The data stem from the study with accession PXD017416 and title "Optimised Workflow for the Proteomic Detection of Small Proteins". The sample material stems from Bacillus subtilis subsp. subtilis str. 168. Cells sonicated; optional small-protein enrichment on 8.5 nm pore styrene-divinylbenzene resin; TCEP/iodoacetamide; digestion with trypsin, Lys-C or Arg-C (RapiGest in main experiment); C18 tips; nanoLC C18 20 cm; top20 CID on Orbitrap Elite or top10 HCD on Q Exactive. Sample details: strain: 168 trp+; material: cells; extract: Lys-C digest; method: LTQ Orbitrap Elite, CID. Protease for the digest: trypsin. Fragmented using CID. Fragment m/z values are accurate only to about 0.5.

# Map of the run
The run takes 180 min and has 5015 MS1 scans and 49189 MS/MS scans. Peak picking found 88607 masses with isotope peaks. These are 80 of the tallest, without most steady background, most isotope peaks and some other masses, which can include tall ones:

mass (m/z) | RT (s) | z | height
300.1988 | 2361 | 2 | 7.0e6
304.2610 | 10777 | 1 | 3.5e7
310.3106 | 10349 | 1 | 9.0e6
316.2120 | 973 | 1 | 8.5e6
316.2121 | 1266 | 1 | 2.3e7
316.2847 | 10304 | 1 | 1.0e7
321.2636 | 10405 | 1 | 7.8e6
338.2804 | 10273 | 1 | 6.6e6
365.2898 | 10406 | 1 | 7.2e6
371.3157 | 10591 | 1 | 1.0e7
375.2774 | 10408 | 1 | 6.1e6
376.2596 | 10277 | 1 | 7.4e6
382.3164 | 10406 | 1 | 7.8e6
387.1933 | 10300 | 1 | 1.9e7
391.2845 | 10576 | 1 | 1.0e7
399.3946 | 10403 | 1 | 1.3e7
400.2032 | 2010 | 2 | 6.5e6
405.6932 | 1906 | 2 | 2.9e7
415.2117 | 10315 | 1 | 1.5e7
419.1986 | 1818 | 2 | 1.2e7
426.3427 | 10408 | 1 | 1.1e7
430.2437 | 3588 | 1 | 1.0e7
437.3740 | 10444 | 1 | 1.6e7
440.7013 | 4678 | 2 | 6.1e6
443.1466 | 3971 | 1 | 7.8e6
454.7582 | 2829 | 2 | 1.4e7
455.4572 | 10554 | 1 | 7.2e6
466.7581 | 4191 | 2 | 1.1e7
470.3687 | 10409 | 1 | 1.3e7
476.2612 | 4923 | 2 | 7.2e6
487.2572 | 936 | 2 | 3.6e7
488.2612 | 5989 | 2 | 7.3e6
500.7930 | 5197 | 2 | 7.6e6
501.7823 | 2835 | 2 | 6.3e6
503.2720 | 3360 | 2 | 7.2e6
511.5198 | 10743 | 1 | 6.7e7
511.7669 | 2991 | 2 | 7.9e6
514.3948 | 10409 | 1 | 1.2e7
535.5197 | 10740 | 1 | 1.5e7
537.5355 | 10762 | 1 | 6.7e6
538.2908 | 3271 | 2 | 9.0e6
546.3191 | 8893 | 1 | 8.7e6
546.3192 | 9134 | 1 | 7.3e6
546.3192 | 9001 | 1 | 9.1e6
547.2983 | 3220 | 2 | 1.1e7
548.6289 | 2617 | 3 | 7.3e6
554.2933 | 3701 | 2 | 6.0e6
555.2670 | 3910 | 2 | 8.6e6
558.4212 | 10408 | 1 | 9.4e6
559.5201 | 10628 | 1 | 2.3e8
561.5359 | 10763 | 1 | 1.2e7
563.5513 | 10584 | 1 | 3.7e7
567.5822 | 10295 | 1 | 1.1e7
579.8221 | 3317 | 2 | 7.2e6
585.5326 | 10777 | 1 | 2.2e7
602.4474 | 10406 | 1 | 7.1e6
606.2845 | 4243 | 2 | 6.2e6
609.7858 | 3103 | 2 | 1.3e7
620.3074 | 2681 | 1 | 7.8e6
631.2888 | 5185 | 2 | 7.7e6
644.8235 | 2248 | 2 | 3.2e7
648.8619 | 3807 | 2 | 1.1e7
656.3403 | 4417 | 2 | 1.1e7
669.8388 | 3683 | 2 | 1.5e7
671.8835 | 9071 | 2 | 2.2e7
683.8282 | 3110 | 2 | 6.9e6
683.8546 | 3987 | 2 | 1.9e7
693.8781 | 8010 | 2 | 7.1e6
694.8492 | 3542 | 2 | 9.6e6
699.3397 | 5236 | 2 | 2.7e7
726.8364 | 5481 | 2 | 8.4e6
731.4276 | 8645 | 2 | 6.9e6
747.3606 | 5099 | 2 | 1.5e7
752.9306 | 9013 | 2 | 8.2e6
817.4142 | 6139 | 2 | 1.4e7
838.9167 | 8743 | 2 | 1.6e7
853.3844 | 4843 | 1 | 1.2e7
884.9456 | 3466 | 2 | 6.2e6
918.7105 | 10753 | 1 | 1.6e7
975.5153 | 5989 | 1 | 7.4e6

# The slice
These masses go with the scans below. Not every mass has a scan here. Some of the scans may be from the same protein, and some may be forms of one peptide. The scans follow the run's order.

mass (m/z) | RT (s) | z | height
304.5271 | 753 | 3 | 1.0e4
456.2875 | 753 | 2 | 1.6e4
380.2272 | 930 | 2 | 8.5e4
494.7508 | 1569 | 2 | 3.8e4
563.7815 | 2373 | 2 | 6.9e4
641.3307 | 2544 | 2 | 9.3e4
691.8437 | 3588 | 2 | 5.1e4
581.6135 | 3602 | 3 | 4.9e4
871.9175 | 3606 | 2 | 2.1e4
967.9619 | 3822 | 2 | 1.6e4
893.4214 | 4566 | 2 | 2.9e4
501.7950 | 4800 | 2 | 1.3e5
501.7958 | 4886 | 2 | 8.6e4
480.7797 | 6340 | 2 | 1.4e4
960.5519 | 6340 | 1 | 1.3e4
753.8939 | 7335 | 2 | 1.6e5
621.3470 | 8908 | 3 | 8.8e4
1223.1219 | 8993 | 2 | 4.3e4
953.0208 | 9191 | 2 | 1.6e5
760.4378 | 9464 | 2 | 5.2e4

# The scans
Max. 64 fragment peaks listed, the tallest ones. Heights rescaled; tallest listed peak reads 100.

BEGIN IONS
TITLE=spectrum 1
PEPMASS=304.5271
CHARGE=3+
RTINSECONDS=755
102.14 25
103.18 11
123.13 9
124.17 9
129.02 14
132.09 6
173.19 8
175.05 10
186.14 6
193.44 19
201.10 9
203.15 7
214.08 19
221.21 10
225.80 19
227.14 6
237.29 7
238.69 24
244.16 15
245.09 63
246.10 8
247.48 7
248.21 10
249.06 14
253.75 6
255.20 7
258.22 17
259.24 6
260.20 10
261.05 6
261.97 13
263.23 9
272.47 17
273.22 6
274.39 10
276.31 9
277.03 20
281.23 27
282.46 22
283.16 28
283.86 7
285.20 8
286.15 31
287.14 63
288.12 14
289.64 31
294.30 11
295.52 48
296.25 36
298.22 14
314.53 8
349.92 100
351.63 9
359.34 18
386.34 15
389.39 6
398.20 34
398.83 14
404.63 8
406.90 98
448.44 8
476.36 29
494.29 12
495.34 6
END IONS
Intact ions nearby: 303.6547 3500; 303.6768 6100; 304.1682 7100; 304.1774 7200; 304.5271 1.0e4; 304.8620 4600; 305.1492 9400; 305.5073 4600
Annotation: 386.34 [y4] | 314.53 [y6++] | 349.92 [y7++] | 406.90 [y8++] | 214.08 [b2] | 285.20 [b3] | 398.20 [b4] | 186.14 [a2]
Putative IDs: {"VNALKPAAK": "95%"}

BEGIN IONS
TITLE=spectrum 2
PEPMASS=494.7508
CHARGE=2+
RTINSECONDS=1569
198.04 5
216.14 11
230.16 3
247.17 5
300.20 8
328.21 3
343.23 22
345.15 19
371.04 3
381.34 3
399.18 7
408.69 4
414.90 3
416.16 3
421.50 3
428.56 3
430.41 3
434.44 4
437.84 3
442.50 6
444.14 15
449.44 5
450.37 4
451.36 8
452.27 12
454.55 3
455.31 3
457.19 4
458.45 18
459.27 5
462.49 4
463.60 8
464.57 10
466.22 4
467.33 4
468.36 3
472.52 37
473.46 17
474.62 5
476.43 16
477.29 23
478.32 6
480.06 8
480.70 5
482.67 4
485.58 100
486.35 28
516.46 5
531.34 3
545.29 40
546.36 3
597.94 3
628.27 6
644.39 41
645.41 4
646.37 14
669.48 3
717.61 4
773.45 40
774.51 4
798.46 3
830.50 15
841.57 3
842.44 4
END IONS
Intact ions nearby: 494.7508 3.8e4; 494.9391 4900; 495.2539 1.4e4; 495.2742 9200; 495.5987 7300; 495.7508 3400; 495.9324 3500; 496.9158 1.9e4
Annotation: 343.23 [y3] | 458.45 [y4] | 545.29 [y5] | 644.39 [y6] | 773.45 [y7] | 216.14 [b2] | 345.15 [b3] | 444.14 [b4] | 531.34 [b5] | 646.37 [b6] | 842.44 [b8] | 198.04 [b2-H2O] | 328.21 [b3-NH3] | 628.27 [b6-H2O] | 485.58 [precursor-H2O++] | 459.27 [y4 isotope] | 546.36 [y5 isotope] | 645.41 [y6 isotope] | 774.51 [y7 isotope]
Putative IDs: {"TNEVSDPVK": "99%"}

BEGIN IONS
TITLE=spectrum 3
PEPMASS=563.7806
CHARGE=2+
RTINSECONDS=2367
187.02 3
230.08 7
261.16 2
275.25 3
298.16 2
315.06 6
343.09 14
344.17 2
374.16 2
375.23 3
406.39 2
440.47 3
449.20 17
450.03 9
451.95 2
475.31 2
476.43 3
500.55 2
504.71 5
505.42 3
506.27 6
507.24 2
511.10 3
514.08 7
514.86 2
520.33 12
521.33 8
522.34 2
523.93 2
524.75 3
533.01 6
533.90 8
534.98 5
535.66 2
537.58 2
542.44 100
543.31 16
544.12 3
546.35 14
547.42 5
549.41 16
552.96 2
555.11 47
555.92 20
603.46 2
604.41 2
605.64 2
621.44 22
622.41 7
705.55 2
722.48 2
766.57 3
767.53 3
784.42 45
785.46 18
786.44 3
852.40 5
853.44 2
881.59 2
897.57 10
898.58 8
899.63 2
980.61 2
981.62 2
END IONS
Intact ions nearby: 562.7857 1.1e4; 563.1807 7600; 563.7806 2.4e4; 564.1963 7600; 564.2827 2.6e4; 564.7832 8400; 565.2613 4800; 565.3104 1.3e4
Annotation: 275.25 [y2] | 520.33 [y4] | 621.44 [y5] | 784.42 [y6] | 897.57 [y7] | 449.20 [y7++] | 230.08 [b2] | 343.09 [b3] | 506.27 [b4] | 852.40 [b7] | 604.41 [y5-NH3] | 555.11 [precursor-H2O++] | 507.24 [b4 isotope] | 622.41 [y5 isotope] | 785.46 [y6 isotope] | 853.44 [b7 isotope]
Putative IDs: {"(carb)-GELYTNMKK": "85%"}

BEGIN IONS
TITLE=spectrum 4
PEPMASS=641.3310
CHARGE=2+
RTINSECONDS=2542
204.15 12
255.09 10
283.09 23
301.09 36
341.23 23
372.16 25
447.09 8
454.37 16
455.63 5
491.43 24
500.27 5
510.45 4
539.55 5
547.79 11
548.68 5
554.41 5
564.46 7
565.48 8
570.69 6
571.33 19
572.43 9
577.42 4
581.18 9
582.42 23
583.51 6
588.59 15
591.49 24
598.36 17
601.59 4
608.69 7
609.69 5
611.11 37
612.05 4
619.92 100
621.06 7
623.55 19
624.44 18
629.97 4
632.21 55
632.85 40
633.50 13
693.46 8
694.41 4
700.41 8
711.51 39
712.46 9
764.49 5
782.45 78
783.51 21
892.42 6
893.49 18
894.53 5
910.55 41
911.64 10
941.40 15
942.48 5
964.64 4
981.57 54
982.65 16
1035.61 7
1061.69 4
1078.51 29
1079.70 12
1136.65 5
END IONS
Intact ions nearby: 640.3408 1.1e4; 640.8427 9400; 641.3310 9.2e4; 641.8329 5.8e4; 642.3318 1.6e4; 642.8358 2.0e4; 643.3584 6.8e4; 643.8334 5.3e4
Annotation: 204.15 [y2] | 341.23 [y3] | 454.37 [y4] | 582.42 [y5] | 711.51 [y6] | 782.45 [y7] | 910.55 [y8] | 981.57 [y9] | 491.43 [y9++] | 547.79 [y10++] | 591.49 [y11++] | 301.09 [b3] | 372.16 [b4] | 500.27 [b5] | 571.33 [b6] | 700.41 [b7] | 941.40 [b9] | 1078.51 [b10] | 564.46 [y5-H2O] | 693.46 [y6-H2O] | 764.49 [y7-H2O] | 892.42 [y8-H2O] | 893.49 [y8-NH3] | 283.09 [b3-H2O] | 554.41 [b6-NH3] | 632.21 [precursor-H2O++] | 572.43 [b6 isotope] | 583.51 [y5 isotope] | 712.46 [y6 isotope] | 783.51 [y7 isotope] | 894.53 [y8-NH3 isotope] | 911.64 [y8 isotope] | 942.48 [b9 isotope] | 982.65 [y9 isotope] | 1079.70 [b10 isotope]
Putative IDs: {"(carb)-GSIAQAEQLHGK": "90%"}

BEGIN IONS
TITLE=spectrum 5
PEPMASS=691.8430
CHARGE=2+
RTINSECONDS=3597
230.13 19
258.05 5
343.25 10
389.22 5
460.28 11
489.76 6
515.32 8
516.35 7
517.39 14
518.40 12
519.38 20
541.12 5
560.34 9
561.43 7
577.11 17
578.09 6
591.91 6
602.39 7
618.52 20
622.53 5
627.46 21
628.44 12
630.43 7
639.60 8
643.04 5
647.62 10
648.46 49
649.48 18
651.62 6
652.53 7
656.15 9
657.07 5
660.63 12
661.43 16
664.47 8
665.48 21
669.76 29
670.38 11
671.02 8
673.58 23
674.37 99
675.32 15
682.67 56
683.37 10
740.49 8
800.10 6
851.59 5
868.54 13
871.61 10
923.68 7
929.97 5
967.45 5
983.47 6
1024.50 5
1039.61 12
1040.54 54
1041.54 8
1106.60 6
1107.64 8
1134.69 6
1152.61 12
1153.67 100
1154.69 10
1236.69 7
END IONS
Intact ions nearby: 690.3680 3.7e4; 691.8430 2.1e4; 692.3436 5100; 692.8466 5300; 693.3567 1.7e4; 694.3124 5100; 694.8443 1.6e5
Annotation: 389.22 [y3] | 740.49 [y6] | 868.54 [y7] | 983.47 [y8] | 1040.54 [y9] | 1153.67 [y10] | 230.13 [b2] | 343.25 [b3] | 515.32 [b5] | 1107.64 [b10] | 1236.69 [b11] | 258.05 [y2-H2O] | 560.34 [y5-NH3] | 851.59 [y7-NH3] | 682.67 [precursor-H2O++] | 1041.54 [y9 isotope] | 1154.69 [y10 isotope]
Putative IDs: {"TQLGDQYSTLEK": "99%"}

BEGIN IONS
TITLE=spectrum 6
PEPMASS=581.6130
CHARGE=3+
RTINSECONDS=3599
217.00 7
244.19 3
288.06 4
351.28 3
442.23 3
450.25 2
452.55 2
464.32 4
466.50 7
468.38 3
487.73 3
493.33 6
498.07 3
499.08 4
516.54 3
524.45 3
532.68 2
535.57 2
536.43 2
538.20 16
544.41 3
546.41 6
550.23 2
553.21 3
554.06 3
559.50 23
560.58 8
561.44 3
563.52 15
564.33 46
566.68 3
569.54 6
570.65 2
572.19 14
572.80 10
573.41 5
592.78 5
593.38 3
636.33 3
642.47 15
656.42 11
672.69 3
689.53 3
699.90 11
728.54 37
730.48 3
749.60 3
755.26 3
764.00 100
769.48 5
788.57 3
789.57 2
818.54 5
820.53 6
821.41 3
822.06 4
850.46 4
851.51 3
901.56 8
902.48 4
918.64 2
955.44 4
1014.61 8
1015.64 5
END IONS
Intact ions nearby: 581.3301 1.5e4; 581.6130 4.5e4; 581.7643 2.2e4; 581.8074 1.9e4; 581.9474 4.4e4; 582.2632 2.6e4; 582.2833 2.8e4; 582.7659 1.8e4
Annotation: 493.33 [y4] | 656.42 [y5] | 769.48 [y6] | 955.44 [y8] | 642.47 [y11++] | 699.90 [y12++] | 728.54 [y13++] | 764.00 [y14++] | 559.50 [b6] | 788.57 [b8] | 544.41 [b11++] | 442.23 [b5-H2O] | 560.58 [b6 isotope]
Putative IDs: {"TDAGDVTKGELYTNMK": "99%"}

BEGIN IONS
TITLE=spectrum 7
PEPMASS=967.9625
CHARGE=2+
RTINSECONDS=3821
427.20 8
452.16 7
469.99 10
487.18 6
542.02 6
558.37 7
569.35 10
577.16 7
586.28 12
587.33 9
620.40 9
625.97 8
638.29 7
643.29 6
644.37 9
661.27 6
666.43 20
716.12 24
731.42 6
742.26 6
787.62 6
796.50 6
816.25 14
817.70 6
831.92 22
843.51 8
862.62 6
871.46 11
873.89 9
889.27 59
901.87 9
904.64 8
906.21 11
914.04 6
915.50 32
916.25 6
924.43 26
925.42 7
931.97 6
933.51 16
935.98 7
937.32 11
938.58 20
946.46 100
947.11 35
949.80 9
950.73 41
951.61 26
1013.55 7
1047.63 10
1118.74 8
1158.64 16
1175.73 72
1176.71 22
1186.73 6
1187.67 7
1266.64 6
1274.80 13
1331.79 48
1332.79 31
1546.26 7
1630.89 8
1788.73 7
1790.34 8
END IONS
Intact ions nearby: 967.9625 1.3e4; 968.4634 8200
Annotation: 731.42 [y7] | 862.62 [y8] | 1047.63 [y10] | 1118.74 [y11] | 1175.73 [y12] | 1274.80 [y13] | 1331.79 [y14] | 666.43 [y14++] | 716.12 [y15++] | 831.92 [y17++] | 889.27 [y18++] | 661.27 [b6] | 787.62 [b15++] | 1630.89 [b16] | 816.25 [b16++] | 1788.73 [b18] | 1158.64 [y12-NH3] | 487.18 [b4-H2O] | 586.28 [b5-H2O] | 643.29 [b6-H2O] | 644.37 [b6-NH3] | 742.26 [b7-H2O] | 871.46 [b9-NH3] | 1186.73 [b12-H2O] | 1187.67 [b12-NH3] | 1176.71 [y12 isotope] | 1332.79 [y14 isotope]
Putative IDs: {"(carb)-DNMTVGVGAGQMNRVGSAK": "55%"}

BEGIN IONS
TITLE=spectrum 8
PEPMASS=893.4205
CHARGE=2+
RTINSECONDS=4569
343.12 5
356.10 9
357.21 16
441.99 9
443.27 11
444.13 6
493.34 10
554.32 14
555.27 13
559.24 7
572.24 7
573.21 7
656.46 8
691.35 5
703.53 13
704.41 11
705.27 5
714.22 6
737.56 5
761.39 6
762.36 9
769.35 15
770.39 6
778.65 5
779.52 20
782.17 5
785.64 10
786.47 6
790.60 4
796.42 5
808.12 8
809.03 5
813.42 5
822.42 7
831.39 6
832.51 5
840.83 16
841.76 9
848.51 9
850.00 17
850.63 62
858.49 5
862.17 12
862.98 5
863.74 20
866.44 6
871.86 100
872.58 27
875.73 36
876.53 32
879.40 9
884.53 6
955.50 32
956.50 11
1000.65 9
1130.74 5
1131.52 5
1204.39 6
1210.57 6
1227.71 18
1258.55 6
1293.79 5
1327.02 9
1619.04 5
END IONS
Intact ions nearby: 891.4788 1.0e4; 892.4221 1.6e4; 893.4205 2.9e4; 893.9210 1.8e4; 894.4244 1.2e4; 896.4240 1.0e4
Annotation: 493.34 [y4] | 656.46 [y5] | 769.35 [y6] | 955.50 [y8] | 1227.71 [y10] | 785.64 [y14++] | 559.24 [b6] | 831.39 [b8] | 1130.74 [b11] | 1293.79 [b12] | 1210.57 [y10-NH3] | 813.42 [b8-H2O] | 884.53 [precursor-H2O++] | 770.39 [y6 isotope] | 956.50 [y8 isotope]
Putative IDs: {"TDAGDVTK(carb)GELYTNMK": "40%"}

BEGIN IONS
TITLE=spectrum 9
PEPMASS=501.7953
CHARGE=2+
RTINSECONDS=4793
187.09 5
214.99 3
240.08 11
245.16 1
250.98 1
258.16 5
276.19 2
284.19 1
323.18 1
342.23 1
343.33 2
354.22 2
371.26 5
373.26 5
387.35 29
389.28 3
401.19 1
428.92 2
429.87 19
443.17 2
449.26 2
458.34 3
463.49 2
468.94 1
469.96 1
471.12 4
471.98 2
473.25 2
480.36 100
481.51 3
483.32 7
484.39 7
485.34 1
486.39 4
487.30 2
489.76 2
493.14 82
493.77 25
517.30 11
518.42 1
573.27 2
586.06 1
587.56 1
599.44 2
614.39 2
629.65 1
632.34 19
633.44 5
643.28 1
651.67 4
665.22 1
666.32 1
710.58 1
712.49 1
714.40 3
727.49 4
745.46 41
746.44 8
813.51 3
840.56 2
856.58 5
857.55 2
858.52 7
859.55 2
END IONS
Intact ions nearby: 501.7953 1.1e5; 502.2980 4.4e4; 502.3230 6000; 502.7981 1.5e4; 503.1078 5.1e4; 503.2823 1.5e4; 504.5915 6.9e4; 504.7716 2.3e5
Annotation: 389.28 [y3] | 517.30 [y4] | 632.34 [y5] | 745.46 [y6] | 373.26 [y6++] | 858.52 [y7] | 429.87 [y7++] | 486.39 [b4] | 856.58 [b7] | 240.08 [b2-H2O] | 458.34 [a4] | 493.14 [precursor-H2O++] | 493.77 [precursor-NH3++] | 518.42 [y4 isotope] | 633.44 [y5 isotope] | 746.44 [y6 isotope] | 857.55 [b7 isotope] | 859.55 [y7 isotope]
Putative IDs: {"(carb)-TIIDKLEK": "80%"}

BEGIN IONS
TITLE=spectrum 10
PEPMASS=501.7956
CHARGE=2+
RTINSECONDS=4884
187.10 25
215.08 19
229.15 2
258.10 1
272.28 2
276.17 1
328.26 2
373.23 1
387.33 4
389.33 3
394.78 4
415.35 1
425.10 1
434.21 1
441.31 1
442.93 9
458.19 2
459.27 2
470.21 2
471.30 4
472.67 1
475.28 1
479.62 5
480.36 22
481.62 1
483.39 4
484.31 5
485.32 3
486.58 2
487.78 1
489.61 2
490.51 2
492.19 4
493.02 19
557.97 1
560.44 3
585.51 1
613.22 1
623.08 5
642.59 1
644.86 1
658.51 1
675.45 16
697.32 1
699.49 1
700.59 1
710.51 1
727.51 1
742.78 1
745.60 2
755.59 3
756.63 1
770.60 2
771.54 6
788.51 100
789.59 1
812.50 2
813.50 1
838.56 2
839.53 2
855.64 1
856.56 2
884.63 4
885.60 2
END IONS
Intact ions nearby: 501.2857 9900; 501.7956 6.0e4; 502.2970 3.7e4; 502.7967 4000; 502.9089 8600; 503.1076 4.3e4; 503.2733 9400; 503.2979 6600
Annotation: 389.33 [y3] | 560.44 [y4] | 675.45 [y5] | 788.51 [y6] | 394.78 [y6++] | 215.08 [b2] | 856.56 [b7] | 771.54 [y6-NH3] | 884.63 [y7-NH3] | 187.10 [a2] | 493.02 [precursor-H2O++] | 789.59 [y6 isotope] | 885.60 [y7-NH3 isotope]
Putative IDs: {"TIIDK(carb)LEK": "90%"}

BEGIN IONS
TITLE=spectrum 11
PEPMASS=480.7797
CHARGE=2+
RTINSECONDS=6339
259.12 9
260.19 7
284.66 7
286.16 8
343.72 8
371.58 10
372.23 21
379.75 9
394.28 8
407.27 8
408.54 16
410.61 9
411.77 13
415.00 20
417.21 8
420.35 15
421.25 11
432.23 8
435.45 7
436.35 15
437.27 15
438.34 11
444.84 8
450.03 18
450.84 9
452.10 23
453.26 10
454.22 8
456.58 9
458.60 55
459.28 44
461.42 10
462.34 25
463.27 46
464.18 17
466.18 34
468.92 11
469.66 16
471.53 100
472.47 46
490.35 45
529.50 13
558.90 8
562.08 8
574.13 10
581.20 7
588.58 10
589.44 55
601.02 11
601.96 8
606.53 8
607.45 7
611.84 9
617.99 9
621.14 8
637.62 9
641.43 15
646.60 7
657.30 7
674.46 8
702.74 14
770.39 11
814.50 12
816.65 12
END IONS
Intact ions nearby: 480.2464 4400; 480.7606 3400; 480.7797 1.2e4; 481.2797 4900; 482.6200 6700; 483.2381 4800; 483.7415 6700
Annotation: 490.35 [y4] | 589.44 [y5] | 816.65 [y7] | 259.12 [b2] | 372.23 [b3] | 814.50 [b7] | 471.53 [precursor-H2O++]
Putative IDs: {"(carb)-TNLVPFVK": "85%"}

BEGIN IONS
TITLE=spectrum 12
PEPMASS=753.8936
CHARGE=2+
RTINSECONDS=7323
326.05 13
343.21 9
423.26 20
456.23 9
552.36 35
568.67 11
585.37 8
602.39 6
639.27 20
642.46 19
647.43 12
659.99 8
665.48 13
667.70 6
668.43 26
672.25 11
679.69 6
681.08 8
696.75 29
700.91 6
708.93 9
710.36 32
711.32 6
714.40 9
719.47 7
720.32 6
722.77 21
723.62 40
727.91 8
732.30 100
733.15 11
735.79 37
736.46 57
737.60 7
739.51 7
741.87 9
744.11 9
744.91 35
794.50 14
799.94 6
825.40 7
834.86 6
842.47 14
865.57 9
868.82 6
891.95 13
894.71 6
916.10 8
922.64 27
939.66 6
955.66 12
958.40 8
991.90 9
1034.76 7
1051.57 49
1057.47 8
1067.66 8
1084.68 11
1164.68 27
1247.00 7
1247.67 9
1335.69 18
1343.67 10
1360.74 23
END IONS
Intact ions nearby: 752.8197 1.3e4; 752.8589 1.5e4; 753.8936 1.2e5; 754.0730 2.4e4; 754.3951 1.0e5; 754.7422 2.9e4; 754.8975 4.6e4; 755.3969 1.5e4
Annotation: 423.26 [y3] | 552.36 [y4] | 639.27 [y5] | 865.57 [y7] | 1051.57 [y9] | 647.43 [y11++] | 456.23 [b4] | 642.46 [b6] | 955.66 [b9] | 1084.68 [b10] | 1360.74 [b12] | 1067.66 [b10-NH3] | 1343.67 [b12-NH3] | 744.91 [precursor-H2O++]
Putative IDs: {"(carb)-AVQNDAILSELYK": "85%"}

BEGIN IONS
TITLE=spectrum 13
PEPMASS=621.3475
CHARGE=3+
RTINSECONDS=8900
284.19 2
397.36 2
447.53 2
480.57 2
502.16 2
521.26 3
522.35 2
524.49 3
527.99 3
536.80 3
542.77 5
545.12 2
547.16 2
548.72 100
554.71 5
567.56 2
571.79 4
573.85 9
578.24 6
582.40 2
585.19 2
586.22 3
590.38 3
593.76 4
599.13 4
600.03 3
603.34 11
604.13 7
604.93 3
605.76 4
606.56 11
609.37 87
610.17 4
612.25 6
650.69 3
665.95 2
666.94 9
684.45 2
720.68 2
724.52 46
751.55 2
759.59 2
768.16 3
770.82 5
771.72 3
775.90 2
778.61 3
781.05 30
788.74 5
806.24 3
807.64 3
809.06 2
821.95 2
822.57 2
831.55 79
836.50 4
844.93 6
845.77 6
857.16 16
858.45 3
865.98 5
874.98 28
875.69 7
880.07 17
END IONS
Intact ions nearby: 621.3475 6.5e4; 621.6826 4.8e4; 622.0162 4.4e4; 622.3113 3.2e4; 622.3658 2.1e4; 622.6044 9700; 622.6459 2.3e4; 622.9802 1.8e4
Annotation: 573.85 [y10++] | 666.94 [y12++] | 724.52 [y13++] | 781.05 [y14++] | 831.55 [y15++] | 874.98 [y16++] | 603.34 [b12++]
Putative IDs: {"LSTLDSVVSTTTHFILK": "99%"}

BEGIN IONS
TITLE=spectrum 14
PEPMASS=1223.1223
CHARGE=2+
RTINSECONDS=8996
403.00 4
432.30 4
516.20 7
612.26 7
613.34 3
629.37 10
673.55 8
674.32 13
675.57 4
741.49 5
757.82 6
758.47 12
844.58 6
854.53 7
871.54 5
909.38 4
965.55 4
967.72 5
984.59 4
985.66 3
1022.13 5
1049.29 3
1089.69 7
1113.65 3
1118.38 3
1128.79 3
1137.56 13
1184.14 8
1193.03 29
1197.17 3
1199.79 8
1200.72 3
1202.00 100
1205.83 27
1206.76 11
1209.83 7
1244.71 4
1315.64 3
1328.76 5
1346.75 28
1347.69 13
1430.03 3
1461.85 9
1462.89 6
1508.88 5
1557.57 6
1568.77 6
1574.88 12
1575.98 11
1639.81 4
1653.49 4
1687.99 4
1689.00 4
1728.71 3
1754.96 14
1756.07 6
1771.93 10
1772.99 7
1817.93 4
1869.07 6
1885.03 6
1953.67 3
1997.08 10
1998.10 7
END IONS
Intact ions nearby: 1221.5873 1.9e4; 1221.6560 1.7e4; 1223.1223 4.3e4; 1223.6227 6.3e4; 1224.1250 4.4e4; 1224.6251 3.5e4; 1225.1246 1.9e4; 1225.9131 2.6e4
Annotation: 432.30 [y4] | 674.32 [y6] | 1346.75 [y12] | 1461.85 [y13] | 1574.88 [y14] | 1687.99 [y15] | 844.58 [y15++] | 965.55 [y17++] | 1022.13 [y18++] | 1137.56 [y20++] | 516.20 [b4] | 629.37 [b5] | 758.47 [b6] | 871.54 [b7] | 984.59 [b8] | 1771.93 [b15] | 1885.03 [b16] | 1199.79 [y11-H2O] | 1328.76 [y12-H2O] | 1568.77 [b13-NH3] | 1639.81 [b14-NH3] | 1754.96 [b15-NH3] | 1997.08 [b17-NH3] | 985.66 [b8 isotope] | 1347.69 [y12 isotope] | 1462.89 [y13 isotope] | 1575.98 [y14 isotope] | 1689.00 [y15 isotope] | 1756.07 [b15-NH3 isotope] | 1772.99 [b15 isotope] | 1998.10 [b17-NH3 isotope]
Putative IDs: {"(carb)-ETEILEILDENSRADLETIAK": "90%"}

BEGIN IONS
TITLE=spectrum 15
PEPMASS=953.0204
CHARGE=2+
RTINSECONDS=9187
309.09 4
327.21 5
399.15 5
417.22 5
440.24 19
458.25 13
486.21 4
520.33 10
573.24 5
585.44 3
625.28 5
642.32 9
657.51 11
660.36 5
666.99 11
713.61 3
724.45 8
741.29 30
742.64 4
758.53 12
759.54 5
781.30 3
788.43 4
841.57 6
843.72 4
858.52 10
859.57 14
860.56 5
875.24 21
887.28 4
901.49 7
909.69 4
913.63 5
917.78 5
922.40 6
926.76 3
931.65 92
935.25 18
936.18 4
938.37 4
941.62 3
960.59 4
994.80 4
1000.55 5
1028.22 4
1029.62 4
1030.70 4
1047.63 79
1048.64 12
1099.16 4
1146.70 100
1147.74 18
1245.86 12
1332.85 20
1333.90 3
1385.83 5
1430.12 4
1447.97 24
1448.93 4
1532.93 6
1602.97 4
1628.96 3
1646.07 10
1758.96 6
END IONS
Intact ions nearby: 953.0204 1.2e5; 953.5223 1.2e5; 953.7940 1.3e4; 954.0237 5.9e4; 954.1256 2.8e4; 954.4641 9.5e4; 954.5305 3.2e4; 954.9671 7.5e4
Relative to scan 13, this peptide measures about 43.01 Da heavier. The peaks in common include scan 13's y12++, y13++ and y16++.
Annotation: 520.33 [y4] | 657.51 [y5] | 758.53 [y6] | 859.57 [y7] | 960.59 [y8] | 1047.63 [y9] | 1146.70 [y10] | 1245.86 [y11] | 1332.85 [y12] | 666.99 [y12++] | 1447.97 [y13] | 724.45 [y13++] | 875.24 [y16++] | 458.25 [b4] | 573.24 [b5] | 660.36 [b6] | 858.52 [b8] | 1385.83 [b13] | 1532.93 [b14] | 1646.07 [b15] | 1758.96 [b16] | 841.57 [y7-H2O] | 327.21 [b3-H2O] | 440.24 [b4-H2O] | 642.32 [b6-H2O] | 860.56 [y7 isotope] | 1048.64 [y9 isotope] | 1333.90 [y12 isotope] | 1448.93 [y13 isotope]
Putative IDs: {"(carb)-LSTLDSVVSTTTHFILK": "90%"}

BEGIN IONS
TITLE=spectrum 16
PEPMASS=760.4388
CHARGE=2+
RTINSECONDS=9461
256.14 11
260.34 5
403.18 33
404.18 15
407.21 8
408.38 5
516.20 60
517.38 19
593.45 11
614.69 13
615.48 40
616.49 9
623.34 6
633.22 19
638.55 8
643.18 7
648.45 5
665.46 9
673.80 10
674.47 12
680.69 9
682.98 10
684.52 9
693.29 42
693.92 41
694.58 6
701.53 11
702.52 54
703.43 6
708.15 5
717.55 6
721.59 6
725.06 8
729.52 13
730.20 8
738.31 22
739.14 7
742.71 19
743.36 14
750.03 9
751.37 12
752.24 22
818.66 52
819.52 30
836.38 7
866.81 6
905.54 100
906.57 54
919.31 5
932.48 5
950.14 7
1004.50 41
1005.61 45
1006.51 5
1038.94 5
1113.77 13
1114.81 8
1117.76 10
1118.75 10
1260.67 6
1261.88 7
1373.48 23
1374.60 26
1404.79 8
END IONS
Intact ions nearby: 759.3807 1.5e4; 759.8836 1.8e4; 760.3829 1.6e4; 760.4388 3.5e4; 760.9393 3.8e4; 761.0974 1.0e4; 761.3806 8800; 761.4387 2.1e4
Annotation: 260.34 [y2] | 407.21 [y3] | 593.45 [y4] | 721.59 [y5] | 818.66 [y6] | 905.54 [y7] | 1004.50 [y8] | 1117.76 [y9] | 633.22 [y10++] | 256.14 [b2] | 403.18 [b3] | 516.20 [b4] | 615.48 [b5] | 702.52 [b6] | 1113.77 [b9] | 1260.67 [b10] | 684.52 [b6-H2O] | 674.47 [a6] | 751.37 [precursor-H2O++] | 517.38 [b4 isotope] | 616.49 [b5 isotope] | 819.52 [y6 isotope] | 906.57 [y7 isotope] | 1114.81 [b9 isotope]
Putative IDs: {"(carb)-IVFIVSPQWFIK": "90%"}

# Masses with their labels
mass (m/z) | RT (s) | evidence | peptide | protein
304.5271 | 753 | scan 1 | VNALKPAAK | dltD
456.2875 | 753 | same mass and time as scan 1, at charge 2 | VNALKPAAK | dltD
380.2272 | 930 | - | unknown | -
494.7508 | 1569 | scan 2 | TNEVSDPVK | a variant or close relative of prsA
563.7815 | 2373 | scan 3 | (carb)-GELYTNMKK | prsA
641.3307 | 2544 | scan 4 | (carb)-GSIAQAEQLHGK | purH
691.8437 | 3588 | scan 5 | TQLGDQYSTLEK | a variant or close relative of prsA
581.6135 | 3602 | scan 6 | TDAGDVTKGELYTNMK | prsA
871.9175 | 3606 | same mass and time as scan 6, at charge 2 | TDAGDVTKGELYTNMK | prsA
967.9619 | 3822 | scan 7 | (carb)-DNMTVGVGAGQMNRVGSAK (uncertain) | purH, if the peptide is right
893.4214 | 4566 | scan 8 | TDAGDVTK(carb)GELYTNMK (only a guess) | prsA, if the peptide is right
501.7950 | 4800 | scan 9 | (carb)-TIIDKLEK (uncertain) | yugG, if the peptide is right
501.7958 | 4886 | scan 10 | TIIDK(carb)LEK | yugG
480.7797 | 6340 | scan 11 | (carb)-TNLVPFVK | purH
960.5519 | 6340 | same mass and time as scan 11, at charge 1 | (carb)-TNLVPFVK | purH
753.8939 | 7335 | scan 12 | (carb)-AVQNDAILSELYK | dltD
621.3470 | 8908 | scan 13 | LSTLDSVVSTTTHFILK | yugG
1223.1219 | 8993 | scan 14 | (carb)-ETEILEILDENSRADLETIAK | yugG
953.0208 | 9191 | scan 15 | (carb)-LSTLDSVVSTTTHFILK | yugG
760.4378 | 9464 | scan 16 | (carb)-IVFIVSPQWFIK | dltD

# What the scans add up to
- Scans 1, 12 and 16: 3 peptides of Protein DltD (dltD, P39578). These scans cover residues 122-133, 176-188 and 198-206 of its 392 residues.
- Scans 2, 3, 5 and 6: 4 peptides of Foldase protein PrsA (prsA, P24327) or of its close relatives. Scan 8 may belong here too.
- Scans 4 and 11: 2 peptides of Bifunctional purine biosynthesis protein PurH (purH, P12048). These scans cover residues 14-21 and 234-245 of its 512 residues. Scan 7 may belong here too.
- Scans 10, 13, 14 and 15: 3 peptides of Uncharacterized HTH-type transcriptional regulator YugG (yugG, O05236). These scans cover residues 7-27, 38-45 and 128-144 of its 166 residues. Scan 9 may belong here too.